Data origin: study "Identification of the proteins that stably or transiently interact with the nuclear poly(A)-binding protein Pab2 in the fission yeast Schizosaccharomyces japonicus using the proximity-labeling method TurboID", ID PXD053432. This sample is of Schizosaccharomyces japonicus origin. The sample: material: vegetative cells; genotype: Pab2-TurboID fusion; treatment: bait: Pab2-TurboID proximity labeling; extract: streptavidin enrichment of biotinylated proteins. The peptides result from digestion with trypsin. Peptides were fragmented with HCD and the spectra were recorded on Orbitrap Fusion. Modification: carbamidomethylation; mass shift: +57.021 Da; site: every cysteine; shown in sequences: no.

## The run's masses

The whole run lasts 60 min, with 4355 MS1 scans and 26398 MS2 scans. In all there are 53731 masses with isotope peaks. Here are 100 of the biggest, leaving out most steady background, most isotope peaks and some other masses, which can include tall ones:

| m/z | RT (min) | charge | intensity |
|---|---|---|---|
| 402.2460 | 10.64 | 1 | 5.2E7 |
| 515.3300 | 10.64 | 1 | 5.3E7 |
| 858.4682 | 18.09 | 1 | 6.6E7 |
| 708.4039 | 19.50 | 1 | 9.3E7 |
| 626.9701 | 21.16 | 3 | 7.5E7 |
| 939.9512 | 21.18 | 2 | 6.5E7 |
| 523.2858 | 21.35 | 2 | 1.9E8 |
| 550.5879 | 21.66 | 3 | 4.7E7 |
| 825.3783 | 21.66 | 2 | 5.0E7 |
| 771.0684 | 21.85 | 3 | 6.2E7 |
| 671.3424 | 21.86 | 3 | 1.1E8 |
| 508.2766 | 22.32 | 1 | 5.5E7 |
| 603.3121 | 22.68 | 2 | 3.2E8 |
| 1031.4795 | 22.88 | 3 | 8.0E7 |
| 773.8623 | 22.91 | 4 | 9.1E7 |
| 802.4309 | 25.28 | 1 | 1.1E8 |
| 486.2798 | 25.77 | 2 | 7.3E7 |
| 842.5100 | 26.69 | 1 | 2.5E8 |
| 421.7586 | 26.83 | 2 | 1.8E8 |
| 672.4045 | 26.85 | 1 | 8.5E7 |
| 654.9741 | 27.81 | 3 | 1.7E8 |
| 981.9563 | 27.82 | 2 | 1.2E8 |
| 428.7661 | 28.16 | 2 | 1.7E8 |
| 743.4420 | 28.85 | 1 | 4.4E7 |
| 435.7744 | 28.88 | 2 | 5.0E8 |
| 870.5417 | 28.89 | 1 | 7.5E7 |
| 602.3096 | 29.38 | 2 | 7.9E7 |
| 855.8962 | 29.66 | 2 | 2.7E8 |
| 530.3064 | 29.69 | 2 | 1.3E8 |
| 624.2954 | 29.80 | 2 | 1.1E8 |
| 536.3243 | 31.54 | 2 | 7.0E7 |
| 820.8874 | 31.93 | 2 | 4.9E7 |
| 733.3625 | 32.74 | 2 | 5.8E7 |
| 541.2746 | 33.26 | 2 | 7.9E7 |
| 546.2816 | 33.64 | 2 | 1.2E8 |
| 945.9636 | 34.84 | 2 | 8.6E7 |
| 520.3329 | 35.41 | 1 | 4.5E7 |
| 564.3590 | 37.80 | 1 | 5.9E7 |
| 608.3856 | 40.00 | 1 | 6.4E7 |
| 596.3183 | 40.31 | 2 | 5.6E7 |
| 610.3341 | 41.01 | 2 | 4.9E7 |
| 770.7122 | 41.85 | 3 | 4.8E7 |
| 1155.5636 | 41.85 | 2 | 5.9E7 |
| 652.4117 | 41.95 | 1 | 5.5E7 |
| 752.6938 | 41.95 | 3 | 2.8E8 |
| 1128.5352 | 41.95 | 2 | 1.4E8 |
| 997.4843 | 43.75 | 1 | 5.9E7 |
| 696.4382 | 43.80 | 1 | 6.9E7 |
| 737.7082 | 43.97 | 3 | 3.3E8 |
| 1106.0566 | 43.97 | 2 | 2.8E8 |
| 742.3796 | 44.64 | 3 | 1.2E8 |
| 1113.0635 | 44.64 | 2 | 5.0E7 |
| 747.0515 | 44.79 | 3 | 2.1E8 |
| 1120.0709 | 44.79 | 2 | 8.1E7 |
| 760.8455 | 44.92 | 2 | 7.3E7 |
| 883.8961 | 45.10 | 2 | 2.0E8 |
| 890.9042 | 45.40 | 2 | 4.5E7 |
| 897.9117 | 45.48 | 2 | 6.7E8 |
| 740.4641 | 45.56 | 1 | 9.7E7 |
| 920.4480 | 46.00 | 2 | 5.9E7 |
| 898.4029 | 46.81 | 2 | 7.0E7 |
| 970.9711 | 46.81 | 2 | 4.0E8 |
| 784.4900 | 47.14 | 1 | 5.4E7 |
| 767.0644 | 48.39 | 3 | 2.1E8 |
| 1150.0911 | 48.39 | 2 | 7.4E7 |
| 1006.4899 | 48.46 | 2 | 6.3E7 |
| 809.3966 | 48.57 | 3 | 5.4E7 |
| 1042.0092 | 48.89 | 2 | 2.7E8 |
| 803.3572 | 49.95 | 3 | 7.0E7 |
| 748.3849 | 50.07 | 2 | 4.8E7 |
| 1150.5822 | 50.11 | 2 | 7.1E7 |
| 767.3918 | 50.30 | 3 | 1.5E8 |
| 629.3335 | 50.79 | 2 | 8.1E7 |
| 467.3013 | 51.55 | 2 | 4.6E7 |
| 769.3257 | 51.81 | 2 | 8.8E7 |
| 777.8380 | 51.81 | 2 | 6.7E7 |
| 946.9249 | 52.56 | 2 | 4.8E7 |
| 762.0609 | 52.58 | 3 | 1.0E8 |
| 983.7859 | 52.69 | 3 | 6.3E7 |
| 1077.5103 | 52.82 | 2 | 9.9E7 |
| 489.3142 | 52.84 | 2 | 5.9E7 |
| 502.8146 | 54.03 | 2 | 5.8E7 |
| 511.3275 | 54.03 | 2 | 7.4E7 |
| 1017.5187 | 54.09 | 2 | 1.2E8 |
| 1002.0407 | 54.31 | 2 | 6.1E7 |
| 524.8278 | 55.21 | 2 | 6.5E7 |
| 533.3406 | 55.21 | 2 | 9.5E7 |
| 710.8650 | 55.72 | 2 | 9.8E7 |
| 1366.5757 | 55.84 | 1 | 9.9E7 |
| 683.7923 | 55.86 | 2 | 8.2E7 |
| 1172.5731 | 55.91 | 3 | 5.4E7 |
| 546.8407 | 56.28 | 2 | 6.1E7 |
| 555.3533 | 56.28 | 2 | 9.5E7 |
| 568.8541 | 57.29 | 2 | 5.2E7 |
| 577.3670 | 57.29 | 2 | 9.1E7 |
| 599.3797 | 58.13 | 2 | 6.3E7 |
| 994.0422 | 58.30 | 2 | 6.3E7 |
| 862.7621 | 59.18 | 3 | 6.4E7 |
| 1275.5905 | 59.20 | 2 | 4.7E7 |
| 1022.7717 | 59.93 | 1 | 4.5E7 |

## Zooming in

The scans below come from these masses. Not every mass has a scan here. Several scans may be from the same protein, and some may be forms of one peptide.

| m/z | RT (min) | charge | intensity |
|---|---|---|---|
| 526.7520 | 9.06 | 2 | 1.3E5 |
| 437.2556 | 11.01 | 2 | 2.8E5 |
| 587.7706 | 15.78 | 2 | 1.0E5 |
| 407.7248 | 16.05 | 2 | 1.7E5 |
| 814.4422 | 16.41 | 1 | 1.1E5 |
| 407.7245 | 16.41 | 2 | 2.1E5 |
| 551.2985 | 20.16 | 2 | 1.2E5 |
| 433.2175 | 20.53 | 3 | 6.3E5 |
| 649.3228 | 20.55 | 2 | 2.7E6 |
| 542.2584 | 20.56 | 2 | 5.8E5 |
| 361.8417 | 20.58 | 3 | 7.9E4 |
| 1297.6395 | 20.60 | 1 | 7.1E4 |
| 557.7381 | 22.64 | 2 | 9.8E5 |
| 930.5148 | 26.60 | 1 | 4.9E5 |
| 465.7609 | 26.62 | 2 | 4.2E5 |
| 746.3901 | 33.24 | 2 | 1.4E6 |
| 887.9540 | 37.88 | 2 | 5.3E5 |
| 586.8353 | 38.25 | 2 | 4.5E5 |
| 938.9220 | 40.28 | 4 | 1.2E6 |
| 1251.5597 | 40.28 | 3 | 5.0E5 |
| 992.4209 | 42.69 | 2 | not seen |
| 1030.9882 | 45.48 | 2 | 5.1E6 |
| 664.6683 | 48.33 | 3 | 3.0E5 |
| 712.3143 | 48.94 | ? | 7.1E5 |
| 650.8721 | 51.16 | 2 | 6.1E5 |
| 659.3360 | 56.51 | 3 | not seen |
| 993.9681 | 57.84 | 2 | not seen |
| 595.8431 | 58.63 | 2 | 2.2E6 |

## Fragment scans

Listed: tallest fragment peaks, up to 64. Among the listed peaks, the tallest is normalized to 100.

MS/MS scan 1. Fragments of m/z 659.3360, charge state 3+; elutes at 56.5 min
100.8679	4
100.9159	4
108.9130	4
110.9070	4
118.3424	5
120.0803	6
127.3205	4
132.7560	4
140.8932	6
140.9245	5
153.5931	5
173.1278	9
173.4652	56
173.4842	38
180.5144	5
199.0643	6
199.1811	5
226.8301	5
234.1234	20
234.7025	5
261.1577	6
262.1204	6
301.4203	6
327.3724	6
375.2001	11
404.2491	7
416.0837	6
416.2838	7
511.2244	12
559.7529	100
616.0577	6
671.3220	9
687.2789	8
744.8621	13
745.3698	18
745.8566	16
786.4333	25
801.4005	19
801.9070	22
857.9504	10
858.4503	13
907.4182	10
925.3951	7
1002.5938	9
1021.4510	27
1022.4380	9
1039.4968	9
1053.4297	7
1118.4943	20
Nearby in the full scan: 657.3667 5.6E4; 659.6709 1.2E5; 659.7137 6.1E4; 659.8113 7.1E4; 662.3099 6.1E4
Proposed sequence: NFLLFDMATHPVADTGVK
Conf.: 0.90
From: Vacuolar protein sorting-associated protein 74 (gpp74, B6JY57)
Assigned peaks:
404.25 → y4
786.43 → y8
671.32 → y13^2
744.86 → y14^2
801.40 → y15^2
857.95 → y16^2
262.12 → b2
375.20 → b3
234.12 → a2
120.08 → Imm-F
745.37 → y14^2 iso1
801.91 → y15^2 iso1
858.45 → y16^2 iso1

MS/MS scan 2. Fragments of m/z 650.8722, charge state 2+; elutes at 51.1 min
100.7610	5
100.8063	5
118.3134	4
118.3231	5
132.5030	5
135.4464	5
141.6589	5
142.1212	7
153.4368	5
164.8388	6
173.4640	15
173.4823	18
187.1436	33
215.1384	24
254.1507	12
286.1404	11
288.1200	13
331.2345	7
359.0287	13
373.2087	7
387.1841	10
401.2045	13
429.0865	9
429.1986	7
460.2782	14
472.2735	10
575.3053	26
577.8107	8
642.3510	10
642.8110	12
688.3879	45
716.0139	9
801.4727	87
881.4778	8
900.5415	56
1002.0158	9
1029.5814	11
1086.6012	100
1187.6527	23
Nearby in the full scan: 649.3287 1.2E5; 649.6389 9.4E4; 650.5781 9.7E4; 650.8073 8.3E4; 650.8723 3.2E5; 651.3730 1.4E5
Proposed sequence: LTGEVLLDEALK
Conf.: 0.99
From: Vacuolar protein sorting-associated protein 74 (gpp74, B6JY57)
Assigned peaks:
331.23 → y3
460.28 → y4
575.31 → y5
688.39 → y6
801.47 → y7
900.54 → y8
1029.58 → y9
1086.60 → y10
1187.65 → y11
215.14 → b2
401.20 → b4
254.15 → b3-H2O
187.14 → a2
373.21 → a4
642.35 → precursor-NH3^2
286.14 → int. GEV
288.12 → int. TGE
429.20 → int. LDEA

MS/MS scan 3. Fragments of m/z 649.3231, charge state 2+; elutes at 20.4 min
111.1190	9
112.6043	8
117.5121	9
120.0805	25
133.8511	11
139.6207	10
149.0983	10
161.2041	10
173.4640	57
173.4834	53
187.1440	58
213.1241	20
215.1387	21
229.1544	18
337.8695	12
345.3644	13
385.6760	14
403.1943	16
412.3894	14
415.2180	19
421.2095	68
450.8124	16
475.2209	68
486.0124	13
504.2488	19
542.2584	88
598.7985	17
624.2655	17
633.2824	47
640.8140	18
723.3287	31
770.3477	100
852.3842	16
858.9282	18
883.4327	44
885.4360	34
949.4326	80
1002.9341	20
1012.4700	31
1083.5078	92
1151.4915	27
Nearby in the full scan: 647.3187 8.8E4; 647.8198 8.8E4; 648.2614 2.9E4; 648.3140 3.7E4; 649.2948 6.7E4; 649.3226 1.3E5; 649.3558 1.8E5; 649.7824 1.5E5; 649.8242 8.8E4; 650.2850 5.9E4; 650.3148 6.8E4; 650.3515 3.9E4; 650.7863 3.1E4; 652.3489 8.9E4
Proposed sequence: TIAEIHEEAER
Conf.: 0.99
From: Translation initiation factor eIF4G (tif471, B6JZC5)
Assigned peaks:
504.25 → y4
633.28 → y5
770.35 → y6
385.68 → y6^2
883.43 → y7
1012.47 → y8
1083.51 → y9
542.26 → y9^2
598.80 → y10^2
215.14 → b2
415.22 → b4
187.14 → a2
640.81 → precursor-NH3^2

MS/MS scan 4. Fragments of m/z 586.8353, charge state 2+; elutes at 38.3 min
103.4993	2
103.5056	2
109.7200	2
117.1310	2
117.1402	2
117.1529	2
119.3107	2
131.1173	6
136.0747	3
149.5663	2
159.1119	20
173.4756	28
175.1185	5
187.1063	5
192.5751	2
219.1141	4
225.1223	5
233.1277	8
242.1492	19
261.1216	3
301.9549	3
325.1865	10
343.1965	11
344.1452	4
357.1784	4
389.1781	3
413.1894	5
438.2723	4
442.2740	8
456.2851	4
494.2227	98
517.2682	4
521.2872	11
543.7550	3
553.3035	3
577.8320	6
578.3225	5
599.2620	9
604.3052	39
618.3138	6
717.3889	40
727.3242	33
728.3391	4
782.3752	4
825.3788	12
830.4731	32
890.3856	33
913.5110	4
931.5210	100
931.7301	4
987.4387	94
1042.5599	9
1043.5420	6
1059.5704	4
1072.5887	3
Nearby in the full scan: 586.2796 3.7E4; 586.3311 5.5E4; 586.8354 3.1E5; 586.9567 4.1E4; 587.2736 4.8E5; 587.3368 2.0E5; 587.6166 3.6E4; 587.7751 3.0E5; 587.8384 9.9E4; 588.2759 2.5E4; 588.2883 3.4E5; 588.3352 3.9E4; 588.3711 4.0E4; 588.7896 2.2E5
Proposed sequence: IQTLLSQVDR
Conf.: 0.99
From: Conserved oligomeric Golgi complex subunit 2 (cog2, B6JW11)
Assigned peaks:
175.12 → y1
517.27 → y4
604.31 → y5
717.39 → y6
830.47 → y7
931.52 → y8
1059.57 → y9
242.15 → b2
343.20 → b3
456.29 → b4
913.51 → y8-H2O
1042.56 → y9-NH3
521.29 → y9-H2O^2
225.12 → b2-NH3
325.19 → b3-H2O
438.27 → b4-H2O
577.83 → precursor-H2O^2
578.32 → precursor-NH3^2

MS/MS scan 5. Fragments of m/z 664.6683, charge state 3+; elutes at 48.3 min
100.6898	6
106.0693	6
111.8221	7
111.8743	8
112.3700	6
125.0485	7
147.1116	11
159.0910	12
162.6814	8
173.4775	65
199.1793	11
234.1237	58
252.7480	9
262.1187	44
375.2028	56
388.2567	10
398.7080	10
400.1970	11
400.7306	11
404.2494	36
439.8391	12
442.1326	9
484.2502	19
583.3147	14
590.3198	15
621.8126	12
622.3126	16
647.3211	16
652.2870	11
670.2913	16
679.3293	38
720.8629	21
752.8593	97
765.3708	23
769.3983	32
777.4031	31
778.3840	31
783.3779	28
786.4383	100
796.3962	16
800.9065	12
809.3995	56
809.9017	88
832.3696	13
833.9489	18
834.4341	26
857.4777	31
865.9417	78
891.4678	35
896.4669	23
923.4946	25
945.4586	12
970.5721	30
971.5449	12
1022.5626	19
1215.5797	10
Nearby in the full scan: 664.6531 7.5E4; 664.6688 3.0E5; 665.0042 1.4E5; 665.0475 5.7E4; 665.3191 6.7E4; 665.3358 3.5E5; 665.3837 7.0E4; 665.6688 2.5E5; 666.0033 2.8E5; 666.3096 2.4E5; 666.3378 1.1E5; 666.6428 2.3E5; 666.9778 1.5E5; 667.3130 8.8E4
Relative to scan 1, the neutral mass is about 16.00 Da heavier. Shared peaks include that scan's b2, b3, y4 and y8. Moved by the same mass, divided by the ion's charge: scan 1's y13^2 to 679.33, y14^2 to 752.86, y15^2 to 809.40, y16^2 to 865.94.
Proposed sequence: NFLLFDM(+15.99)ATHPVADTGVK
Conf.: 0.99
From: Vacuolar protein sorting-associated protein 74 (gpp74, B6JY57)
Assigned peaks:
147.11 → y1
404.25 → y4
590.32 → y6
786.44 → y8
923.49 → y9
621.81 → y12^2
679.33 → y13^2
752.86 → y14^2
809.40 → y15^2
865.94 → y16^2
262.12 → b2
375.20 → b3
647.32 → y13-CH4SO^2
720.86 → y14-CH4SO^2
777.40 → y15-CH4SO^2
833.95 → y16-CH4SO^2
234.12 → a2
622.31 → y12^2 iso1
809.90 → y15^2 iso1

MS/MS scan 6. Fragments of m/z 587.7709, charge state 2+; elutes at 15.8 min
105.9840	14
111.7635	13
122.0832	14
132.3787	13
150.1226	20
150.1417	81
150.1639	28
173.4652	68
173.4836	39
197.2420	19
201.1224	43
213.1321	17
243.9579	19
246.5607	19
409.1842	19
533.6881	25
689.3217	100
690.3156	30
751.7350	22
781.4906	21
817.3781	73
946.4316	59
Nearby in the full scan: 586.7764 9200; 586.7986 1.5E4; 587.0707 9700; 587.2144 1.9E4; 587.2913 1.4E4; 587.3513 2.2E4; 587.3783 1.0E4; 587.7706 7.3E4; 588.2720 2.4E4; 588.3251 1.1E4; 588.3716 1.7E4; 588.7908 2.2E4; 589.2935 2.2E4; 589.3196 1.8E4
Proposed sequence: DLEQGEEQAR
Conf.: 0.85
From: Vacuolar protein sorting-associated protein 74 (gpp74, B6JY57)
Assigned peaks:
689.32 → y6
817.38 → y7
946.43 → y8
201.12 → a2

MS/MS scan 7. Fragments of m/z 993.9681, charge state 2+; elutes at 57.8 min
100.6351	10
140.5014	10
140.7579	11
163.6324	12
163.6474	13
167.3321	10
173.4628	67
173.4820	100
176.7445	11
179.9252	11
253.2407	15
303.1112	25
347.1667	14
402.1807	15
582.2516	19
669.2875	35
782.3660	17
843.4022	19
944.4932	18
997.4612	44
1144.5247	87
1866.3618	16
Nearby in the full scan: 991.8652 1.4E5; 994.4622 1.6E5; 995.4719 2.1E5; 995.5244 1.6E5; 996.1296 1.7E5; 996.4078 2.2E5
Proposed sequence: AACVLDNVFSQLSYEDR
Conf.: 0.90
From: Vacuolar protein sorting-associated protein 74 (gpp74, B6JY57)
Assigned peaks:
582.25 → y4
669.29 → y5
782.37 → y6
997.46 → y8
1144.52 → y9
303.11 → b3
402.18 → b4
843.40 → b8

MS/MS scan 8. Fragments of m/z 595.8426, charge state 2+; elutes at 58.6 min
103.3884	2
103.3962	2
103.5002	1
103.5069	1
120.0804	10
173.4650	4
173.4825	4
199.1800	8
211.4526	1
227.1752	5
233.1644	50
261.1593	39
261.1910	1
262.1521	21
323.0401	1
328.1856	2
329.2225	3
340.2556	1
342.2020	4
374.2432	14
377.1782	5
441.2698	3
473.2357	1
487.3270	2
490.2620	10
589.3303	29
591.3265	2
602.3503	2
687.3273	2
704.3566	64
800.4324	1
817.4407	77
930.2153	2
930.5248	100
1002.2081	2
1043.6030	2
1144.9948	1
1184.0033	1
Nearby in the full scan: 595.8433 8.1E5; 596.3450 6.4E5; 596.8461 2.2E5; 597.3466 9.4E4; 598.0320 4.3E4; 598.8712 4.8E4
Proposed sequence: FIILDVIDSR
Conf.: 0.99
From: Translation initiation factor eIF4G (tif471, B6JZC5)
Assigned peaks:
262.15 → y2
377.18 → y3
490.26 → y4
589.33 → y5
704.36 → y6
817.44 → y7
930.52 → y8
1043.60 → y9
261.16 → b2
374.24 → b3
487.33 → b4
602.35 → b5
473.24 → y4-NH3
687.33 → y6-NH3
233.16 → a2
199.18 → int. II-CO
227.18 → int. II
328.19 → int. LDV
342.20 → int. ILD
441.27 → int. ILDV
120.08 → Imm-F

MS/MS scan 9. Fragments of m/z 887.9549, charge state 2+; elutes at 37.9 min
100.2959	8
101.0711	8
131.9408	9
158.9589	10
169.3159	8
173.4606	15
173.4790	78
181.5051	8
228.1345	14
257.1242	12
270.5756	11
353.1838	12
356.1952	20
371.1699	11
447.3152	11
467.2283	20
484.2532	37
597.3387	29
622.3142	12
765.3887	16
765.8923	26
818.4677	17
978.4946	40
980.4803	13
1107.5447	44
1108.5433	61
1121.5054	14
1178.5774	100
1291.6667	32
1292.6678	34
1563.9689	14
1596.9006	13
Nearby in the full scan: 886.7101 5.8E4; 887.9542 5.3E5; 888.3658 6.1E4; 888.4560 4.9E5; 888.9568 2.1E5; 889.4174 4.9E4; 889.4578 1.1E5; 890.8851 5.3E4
Proposed sequence: LNQQLAECTDLQTLK
Conf.: 0.99
From: Conserved oligomeric Golgi complex subunit 2 (cog2, B6JW11)
Assigned peaks:
818.47 → y7
978.49 → y8
1107.54 → y9
1178.58 → y10
1291.67 → y11
228.13 → b2
356.20 → b3
484.25 → b4
597.34 → b5
765.39 → y13-H2O^2
467.23 → b4-NH3
257.12 → int. QQ
371.17 → int. NQQ
101.07 → Imm-Q
765.89 → y13-H2O^2 iso1
1292.67 → y11 iso1

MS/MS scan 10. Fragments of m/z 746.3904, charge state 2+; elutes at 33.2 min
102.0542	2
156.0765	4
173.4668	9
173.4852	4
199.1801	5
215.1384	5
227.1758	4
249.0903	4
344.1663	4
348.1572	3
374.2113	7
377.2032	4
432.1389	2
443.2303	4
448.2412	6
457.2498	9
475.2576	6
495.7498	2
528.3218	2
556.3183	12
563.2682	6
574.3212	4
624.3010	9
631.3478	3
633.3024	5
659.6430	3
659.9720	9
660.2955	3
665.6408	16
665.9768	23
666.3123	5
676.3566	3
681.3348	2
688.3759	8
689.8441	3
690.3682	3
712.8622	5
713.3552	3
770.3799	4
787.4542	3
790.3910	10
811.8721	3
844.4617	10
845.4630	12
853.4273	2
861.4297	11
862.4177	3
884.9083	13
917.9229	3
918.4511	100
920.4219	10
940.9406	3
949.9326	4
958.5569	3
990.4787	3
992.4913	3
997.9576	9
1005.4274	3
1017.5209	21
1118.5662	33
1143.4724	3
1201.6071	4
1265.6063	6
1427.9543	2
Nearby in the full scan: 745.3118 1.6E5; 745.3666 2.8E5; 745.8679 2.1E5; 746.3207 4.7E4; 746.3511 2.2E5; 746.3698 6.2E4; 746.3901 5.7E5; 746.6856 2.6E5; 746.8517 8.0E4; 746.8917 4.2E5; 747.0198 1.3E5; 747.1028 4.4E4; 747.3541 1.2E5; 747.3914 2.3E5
Proposed sequence: LLM(+15.99)TVGANIDATEK
Conf.: 0.99
From: Translation initiation factor eIF4G (tif471, B6JZC5)
Assigned peaks:
377.20 → y3
448.24 → y4
563.27 → y5
676.36 → y6
790.39 → y7
861.43 → y8
918.45 → y9
1017.52 → y10
1118.57 → y11
1265.61 → y12
633.30 → y12^2
689.84 → y13^2
227.18 → b2
374.21 → b3
475.26 → b4
574.32 → b5
631.35 → b6
1201.61 → y12-CH4SO
624.30 → y12-H2O^2
681.33 → y13-NH3^2
457.25 → b4-H2O
556.32 → b5-H2O
199.18 → a2
249.09 → int. M(+15.99)T
348.16 → int. M(+15.99)TV
102.05 → Imm-E

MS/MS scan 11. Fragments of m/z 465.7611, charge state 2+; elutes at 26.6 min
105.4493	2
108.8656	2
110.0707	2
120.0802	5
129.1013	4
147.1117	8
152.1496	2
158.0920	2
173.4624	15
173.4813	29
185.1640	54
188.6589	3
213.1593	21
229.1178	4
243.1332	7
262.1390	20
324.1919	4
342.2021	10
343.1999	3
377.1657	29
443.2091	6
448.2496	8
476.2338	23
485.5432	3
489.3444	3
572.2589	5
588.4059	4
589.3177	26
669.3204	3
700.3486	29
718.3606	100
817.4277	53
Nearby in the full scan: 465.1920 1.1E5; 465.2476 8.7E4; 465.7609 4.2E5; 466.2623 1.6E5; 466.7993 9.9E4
Proposed sequence: IVELVDDK
Conf.: 0.99
From: Vacuolar protein sorting-associated protein 74 (gpp74, B6JY57)
Assigned peaks:
147.11 → y1
262.14 → y2
377.17 → y3
476.23 → y4
589.32 → y5
718.36 → y6
817.43 → y7
213.16 → b2
342.20 → b3
129.10 → y1-H2O
700.35 → y6-H2O
324.19 → b3-H2O
185.16 → a2
229.12 → int. VE
243.13 → int. EL
443.21 → int. LVDD

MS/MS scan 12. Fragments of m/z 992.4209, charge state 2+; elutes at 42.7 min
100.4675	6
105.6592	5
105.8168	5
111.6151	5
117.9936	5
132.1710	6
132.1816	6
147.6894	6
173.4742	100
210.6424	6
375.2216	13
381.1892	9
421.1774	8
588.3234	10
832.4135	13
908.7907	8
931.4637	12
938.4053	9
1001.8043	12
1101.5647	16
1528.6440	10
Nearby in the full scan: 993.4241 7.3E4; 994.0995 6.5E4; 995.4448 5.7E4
Proposed sequence: MMDNM(+15.99)DEGIVDENVLDK
Conf.: 0.40
Other possibilities: MM(+15.99)DNMDEGIVDENVLDK (confidence 0.25); M(+15.99)MDNMDEGIVDENVLDK (confidence 0.25)
Positional isomers that this scan does not fully resolve.
From: Translation initiation factor eIF4G (tif471, B6JZC5)
Assigned peaks under the best match:
375.22 → y3
832.41 → y7
931.46 → y8
1101.56 → y10

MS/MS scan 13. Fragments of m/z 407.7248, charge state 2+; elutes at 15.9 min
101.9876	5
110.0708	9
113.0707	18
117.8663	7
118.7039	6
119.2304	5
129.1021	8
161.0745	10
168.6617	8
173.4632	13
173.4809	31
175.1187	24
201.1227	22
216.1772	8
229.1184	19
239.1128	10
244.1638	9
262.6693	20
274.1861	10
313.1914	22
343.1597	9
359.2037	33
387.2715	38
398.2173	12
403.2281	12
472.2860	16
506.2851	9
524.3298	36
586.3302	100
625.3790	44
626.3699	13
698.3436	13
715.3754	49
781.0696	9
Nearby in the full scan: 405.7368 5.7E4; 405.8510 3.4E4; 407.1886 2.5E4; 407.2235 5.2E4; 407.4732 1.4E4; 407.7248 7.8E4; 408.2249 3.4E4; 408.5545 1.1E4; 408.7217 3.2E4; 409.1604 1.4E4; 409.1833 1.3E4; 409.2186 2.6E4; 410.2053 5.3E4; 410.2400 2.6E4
Proposed sequence: VENLPSR
Conf.: 0.99
From: Translation initiation factor eIF4G (tif471, B6JZC5)
Assigned peaks:
175.12 → y1
359.20 → y3
472.29 → y4
586.33 → y5
715.38 → y6
229.12 → b2
343.16 → b3
698.34 → y6-NH3
201.12 → a2

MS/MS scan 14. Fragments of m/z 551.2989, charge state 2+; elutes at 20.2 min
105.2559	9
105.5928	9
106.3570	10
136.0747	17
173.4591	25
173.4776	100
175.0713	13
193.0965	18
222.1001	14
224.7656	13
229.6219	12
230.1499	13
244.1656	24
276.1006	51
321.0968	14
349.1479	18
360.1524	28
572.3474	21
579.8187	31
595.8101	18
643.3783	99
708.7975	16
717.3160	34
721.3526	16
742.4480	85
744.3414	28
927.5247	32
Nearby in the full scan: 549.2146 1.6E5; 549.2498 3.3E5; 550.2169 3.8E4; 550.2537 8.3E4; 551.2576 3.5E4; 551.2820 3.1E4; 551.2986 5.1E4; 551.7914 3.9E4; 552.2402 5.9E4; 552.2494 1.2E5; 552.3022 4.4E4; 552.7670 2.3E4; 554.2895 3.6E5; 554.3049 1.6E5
Proposed sequence: SSGQVATNLPK
Conf.: 0.99
From: Vacuolar protein sorting-associated protein 74 (gpp74, B6JY57)
Assigned peaks:
244.17 → y2
572.35 → y5
643.38 → y6
742.45 → y7
927.52 → y9
175.07 → b2
360.15 → b4

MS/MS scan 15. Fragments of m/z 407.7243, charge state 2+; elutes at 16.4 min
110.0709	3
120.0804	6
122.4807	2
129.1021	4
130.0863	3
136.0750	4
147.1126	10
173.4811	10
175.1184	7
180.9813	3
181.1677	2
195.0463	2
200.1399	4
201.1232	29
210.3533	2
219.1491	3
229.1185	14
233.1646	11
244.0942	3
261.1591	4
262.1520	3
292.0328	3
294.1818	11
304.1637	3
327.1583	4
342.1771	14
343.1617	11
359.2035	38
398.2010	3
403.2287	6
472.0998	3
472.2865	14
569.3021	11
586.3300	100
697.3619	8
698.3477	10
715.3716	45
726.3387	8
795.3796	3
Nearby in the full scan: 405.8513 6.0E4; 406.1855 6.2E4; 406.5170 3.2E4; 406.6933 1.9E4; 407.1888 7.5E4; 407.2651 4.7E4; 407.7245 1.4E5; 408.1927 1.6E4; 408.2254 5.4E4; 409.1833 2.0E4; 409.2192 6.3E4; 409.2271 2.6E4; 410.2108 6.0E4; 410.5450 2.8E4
The same precursor as scan 13. Shared peaks include scan 13's b2, b3, y1, y3, y4, y5 and y6.
Proposed sequence: VENLPSR
Conf.: 0.99
From: Translation initiation factor eIF4G (tif471, B6JZC5)
Assigned peaks:
175.12 → y1
262.15 → y2
359.20 → y3
472.29 → y4
586.33 → y5
715.37 → y6
229.12 → b2
343.16 → b3
342.18 → y3-NH3
569.30 → y5-NH3
697.36 → y6-H2O
698.35 → y6-NH3
201.12 → a2
244.09 → int. EN

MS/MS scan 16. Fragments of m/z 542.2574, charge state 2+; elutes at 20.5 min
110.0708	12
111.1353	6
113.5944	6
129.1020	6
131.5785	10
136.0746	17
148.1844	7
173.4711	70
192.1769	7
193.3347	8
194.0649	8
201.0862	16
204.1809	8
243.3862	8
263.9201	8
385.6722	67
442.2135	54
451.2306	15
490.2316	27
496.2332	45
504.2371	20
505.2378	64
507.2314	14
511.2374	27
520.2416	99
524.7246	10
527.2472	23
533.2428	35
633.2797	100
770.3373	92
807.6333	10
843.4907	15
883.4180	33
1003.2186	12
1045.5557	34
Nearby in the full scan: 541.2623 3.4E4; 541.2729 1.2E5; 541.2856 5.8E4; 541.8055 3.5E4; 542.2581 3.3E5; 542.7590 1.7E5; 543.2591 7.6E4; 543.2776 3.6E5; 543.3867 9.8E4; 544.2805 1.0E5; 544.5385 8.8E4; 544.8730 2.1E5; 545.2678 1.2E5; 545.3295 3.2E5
Relative to scan 3, the neutral mass is about 214.13 Da lighter. The two peak together, so the shorter may have broken off the longer in the ion source. Shared peaks include that scan's y4, y5, y6, y6^2 and y7. Moved by the same mass: that scan's b4 to 201.09 (b2 here).
Proposed sequence: AEIHEEAER
Conf.: 0.99
From: Translation initiation factor eIF4G (tif471, B6JZC5)
Assigned peaks:
504.24 → y4
633.28 → y5
770.34 → y6
385.67 → y6^2
883.42 → y7
442.21 → y7^2
201.09 → b2
451.23 → b4
533.24 → precursor-H2O^2
110.07 → Imm-H

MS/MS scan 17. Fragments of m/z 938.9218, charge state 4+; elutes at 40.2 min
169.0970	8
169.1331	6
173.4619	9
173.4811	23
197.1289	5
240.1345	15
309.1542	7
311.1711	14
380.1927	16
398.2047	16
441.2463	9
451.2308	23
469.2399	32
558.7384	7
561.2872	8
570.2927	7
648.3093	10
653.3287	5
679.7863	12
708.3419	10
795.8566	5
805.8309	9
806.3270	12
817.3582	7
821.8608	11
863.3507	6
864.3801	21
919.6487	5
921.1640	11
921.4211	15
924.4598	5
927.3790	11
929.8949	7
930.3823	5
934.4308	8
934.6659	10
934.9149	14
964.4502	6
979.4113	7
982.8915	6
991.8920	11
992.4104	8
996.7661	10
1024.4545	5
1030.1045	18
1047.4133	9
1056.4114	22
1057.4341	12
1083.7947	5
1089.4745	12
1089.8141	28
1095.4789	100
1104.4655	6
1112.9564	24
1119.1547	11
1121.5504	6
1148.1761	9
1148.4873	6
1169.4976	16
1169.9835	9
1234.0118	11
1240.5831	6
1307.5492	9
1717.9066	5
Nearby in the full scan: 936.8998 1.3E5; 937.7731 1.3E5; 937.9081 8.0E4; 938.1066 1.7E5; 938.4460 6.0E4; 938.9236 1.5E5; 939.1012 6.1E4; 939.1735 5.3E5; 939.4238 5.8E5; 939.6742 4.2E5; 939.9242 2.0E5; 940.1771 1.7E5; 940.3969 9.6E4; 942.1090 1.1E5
Proposed sequence: APAASAPVTTANSFELLEEQDHDAGNHDSEGNSSQR
Conf.: 0.99
From: Translation initiation factor eIF4G (tif471, B6JZC5)
Assigned peaks:
648.31 → y6
864.38 → y8
979.41 → y9
558.74 → y10^2
679.79 → y13^2
805.83 → y15^2
863.35 → y16^2
927.38 → y17^2
991.89 → y18^2
1056.41 → y19^2
1112.96 → y20^2
1169.50 → y21^2
1234.01 → y22^2
1307.55 → y23^2
1030.10 → y28^3
1095.48 → y30^3
1119.15 → y31^3
1148.18 → y32^3
921.16 → y35^4
169.10 → b2
240.13 → b3
311.17 → b4
398.20 → b5
469.24 → b6
982.89 → y18-H2O^2
1047.41 → y19-H2O^2
380.19 → b5-H2O
451.23 → b6-H2O
1121.55 → b13-H2O
441.25 → a6
934.43 → precursor-H2O^4
934.67 → precursor-NH3^4
169.13 → int. PV-CO
197.13 → int. PV
806.33 → y15^2 iso1
921.42 → y35^4 iso1
934.91 → precursor-NH3^4 iso1

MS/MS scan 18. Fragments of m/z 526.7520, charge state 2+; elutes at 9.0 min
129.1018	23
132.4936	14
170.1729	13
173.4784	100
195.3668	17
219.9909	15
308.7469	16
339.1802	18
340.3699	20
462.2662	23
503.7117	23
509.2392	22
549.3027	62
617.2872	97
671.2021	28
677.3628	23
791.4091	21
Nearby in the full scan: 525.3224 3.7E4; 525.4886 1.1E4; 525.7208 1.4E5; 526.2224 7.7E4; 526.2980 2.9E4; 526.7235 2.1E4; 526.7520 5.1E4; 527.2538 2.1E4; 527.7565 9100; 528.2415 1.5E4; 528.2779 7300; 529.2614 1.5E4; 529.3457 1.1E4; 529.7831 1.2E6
Proposed sequence: SSSNQSSSLR
Conf.: 0.90
From: Translation initiation factor eIF4G (tif471, B6JZC5)
Assigned peaks:
462.27 → y4
549.30 → y5
677.36 → y6
339.18 → y6^2
791.41 → y7

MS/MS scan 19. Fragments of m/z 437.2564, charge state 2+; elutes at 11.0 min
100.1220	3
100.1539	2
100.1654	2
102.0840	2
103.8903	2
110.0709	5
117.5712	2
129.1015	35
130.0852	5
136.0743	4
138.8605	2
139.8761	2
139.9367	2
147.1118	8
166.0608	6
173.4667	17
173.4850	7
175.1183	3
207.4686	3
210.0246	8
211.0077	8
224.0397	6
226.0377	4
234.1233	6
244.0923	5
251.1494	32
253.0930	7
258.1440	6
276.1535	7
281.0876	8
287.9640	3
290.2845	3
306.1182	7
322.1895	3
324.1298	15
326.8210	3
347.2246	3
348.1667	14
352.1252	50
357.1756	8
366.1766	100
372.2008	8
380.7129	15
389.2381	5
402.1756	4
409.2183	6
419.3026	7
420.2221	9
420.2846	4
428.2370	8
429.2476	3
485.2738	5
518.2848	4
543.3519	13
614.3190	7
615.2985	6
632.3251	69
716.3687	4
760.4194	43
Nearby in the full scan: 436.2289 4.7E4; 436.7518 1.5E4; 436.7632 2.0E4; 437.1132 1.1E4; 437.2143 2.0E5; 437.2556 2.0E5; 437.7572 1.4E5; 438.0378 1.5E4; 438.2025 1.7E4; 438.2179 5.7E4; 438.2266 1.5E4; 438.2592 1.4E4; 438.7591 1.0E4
Proposed sequence: IKNEIEK
Conf.: 0.98
From: Translation initiation factor eIF4G (tif471, B6JZC5)
Assigned peaks:
147.11 → y1
276.15 → y2
389.24 → y3
518.28 → y4
632.33 → y5
760.42 → y6
380.71 → y6^2
485.27 → b4
129.10 → y1-H2O
130.09 → y1-NH3
258.14 → y2-H2O
614.32 → y5-H2O
615.30 → y5-NH3
372.20 → y6-NH3^2
357.18 → int. NEI

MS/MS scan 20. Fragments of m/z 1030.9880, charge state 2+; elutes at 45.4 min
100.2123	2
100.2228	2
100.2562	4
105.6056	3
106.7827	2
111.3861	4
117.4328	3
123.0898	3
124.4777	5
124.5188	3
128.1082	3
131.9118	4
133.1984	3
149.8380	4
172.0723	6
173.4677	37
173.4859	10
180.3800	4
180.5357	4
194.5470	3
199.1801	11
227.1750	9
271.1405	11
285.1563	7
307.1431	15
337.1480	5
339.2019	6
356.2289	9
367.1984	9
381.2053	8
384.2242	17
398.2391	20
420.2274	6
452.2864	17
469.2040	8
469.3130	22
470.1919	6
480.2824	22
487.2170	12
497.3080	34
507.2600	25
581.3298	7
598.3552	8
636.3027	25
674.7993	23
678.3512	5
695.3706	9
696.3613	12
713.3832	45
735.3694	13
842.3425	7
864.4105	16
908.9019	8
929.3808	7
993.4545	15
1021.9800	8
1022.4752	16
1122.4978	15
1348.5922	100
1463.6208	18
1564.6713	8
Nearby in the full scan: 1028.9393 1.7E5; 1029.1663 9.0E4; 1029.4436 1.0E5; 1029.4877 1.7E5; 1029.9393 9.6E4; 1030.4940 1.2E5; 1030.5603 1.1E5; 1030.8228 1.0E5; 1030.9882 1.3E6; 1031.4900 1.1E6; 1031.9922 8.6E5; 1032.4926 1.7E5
Proposed sequence: LLGNVTDPEEEEVESLCK
Conf.: 0.99
From: Translation initiation factor eIF4G (tif471, B6JZC5)
Assigned peaks:
307.14 → y2
420.23 → y3
507.26 → y4
636.30 → y5
735.37 → y6
864.41 → y7
993.45 → y8
1122.50 → y9
1348.59 → y11
674.80 → y11^2
1463.62 → y12
1564.67 → y13
227.18 → b2
398.24 → b4
497.31 → b5
598.36 → b6
713.38 → b7
908.90 → y16-H2O^2
480.28 → b5-NH3
581.33 → b6-NH3
695.37 → b7-H2O
696.36 → b7-NH3
199.18 → a2
469.31 → a5
1021.98 → precursor-H2O^2
1022.48 → precursor-NH3^2
172.07 → int. GN
271.14 → int. GNV
285.16 → int. LGN
384.22 → int. LGNV

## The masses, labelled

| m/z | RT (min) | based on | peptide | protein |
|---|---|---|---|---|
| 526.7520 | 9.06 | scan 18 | SSSNQSSSLR | tif471 |
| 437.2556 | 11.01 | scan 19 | IKNEIEK | tif471 |
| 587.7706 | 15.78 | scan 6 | DLEQGEEQAR | gpp74 |
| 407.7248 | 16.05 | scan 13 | VENLPSR | tif471 |
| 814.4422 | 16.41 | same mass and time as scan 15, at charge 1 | VENLPSR | tif471 |
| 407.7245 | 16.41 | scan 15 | VENLPSR | tif471 |
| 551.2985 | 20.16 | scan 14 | SSGQVATNLPK | gpp74 |
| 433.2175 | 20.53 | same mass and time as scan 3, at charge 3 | TIAEIHEEAER | tif471 |
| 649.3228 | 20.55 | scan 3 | TIAEIHEEAER | tif471 |
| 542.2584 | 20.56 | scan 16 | AEIHEEAER | tif471 |
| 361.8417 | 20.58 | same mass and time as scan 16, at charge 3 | AEIHEEAER | tif471 |
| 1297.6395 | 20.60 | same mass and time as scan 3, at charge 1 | TIAEIHEEAER | tif471 |
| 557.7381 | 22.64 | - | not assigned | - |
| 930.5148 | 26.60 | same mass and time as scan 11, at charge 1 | IVELVDDK | gpp74 |
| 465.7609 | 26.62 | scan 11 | IVELVDDK | gpp74 |
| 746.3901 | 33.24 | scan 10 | LLM(+15.99)TVGANIDATEK | tif471 |
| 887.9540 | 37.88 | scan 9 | LNQQLAECTDLQTLK | cog2 |
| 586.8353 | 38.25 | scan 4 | IQTLLSQVDR | cog2 |
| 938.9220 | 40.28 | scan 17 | APAASAPVTTANSFELLEEQDHDAGNHDSEGNSSQR | tif471 |
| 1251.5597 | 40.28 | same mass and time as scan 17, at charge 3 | APAASAPVTTANSFELLEEQDHDAGNHDSEGNSSQR | tif471 |
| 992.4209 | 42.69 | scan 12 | MMDNM(+15.99)DEGIVDENVLDK (site uncertain) | tif471 |
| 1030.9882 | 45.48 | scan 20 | LLGNVTDPEEEEVESLCK | tif471 |
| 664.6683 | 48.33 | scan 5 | NFLLFDM(+15.99)ATHPVADTGVK | gpp74 |
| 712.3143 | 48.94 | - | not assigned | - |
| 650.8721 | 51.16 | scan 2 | LTGEVLLDEALK | gpp74 |
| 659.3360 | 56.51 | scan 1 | NFLLFDMATHPVADTGVK | gpp74 |
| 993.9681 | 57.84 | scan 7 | AACVLDNVFSQLSYEDR | gpp74 |
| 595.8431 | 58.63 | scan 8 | FIILDVIDSR | tif471 |

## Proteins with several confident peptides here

- Scans 1, 2, 5, 6, 7, 11 and 14: 6 peptides of Vacuolar protein sorting-associated protein 74 (gpp74, B6JY57). These scans cover residues 49-58, 122-141, 195-212, 256-272 and 295-305 of its 339 residues.
- Scans 3, 8, 10, 12, 13, 15, 16, 17, 18, 19 and 20: 10 peptides of Translation initiation factor eIF4G (tif471, B6JZC5). These scans cover residues 967-983, 1067-1098, 1116-1122, 1125-1134, 1140-1146, 1150-1160, 1238-1247 and 1254-1289 of its 1299 residues.
- Scans 4 and 9: 2 peptides of Conserved oligomeric Golgi complex subunit 2 (cog2, B6JW11). These scans cover residues 89-98 and 127-141 of its 193 residues.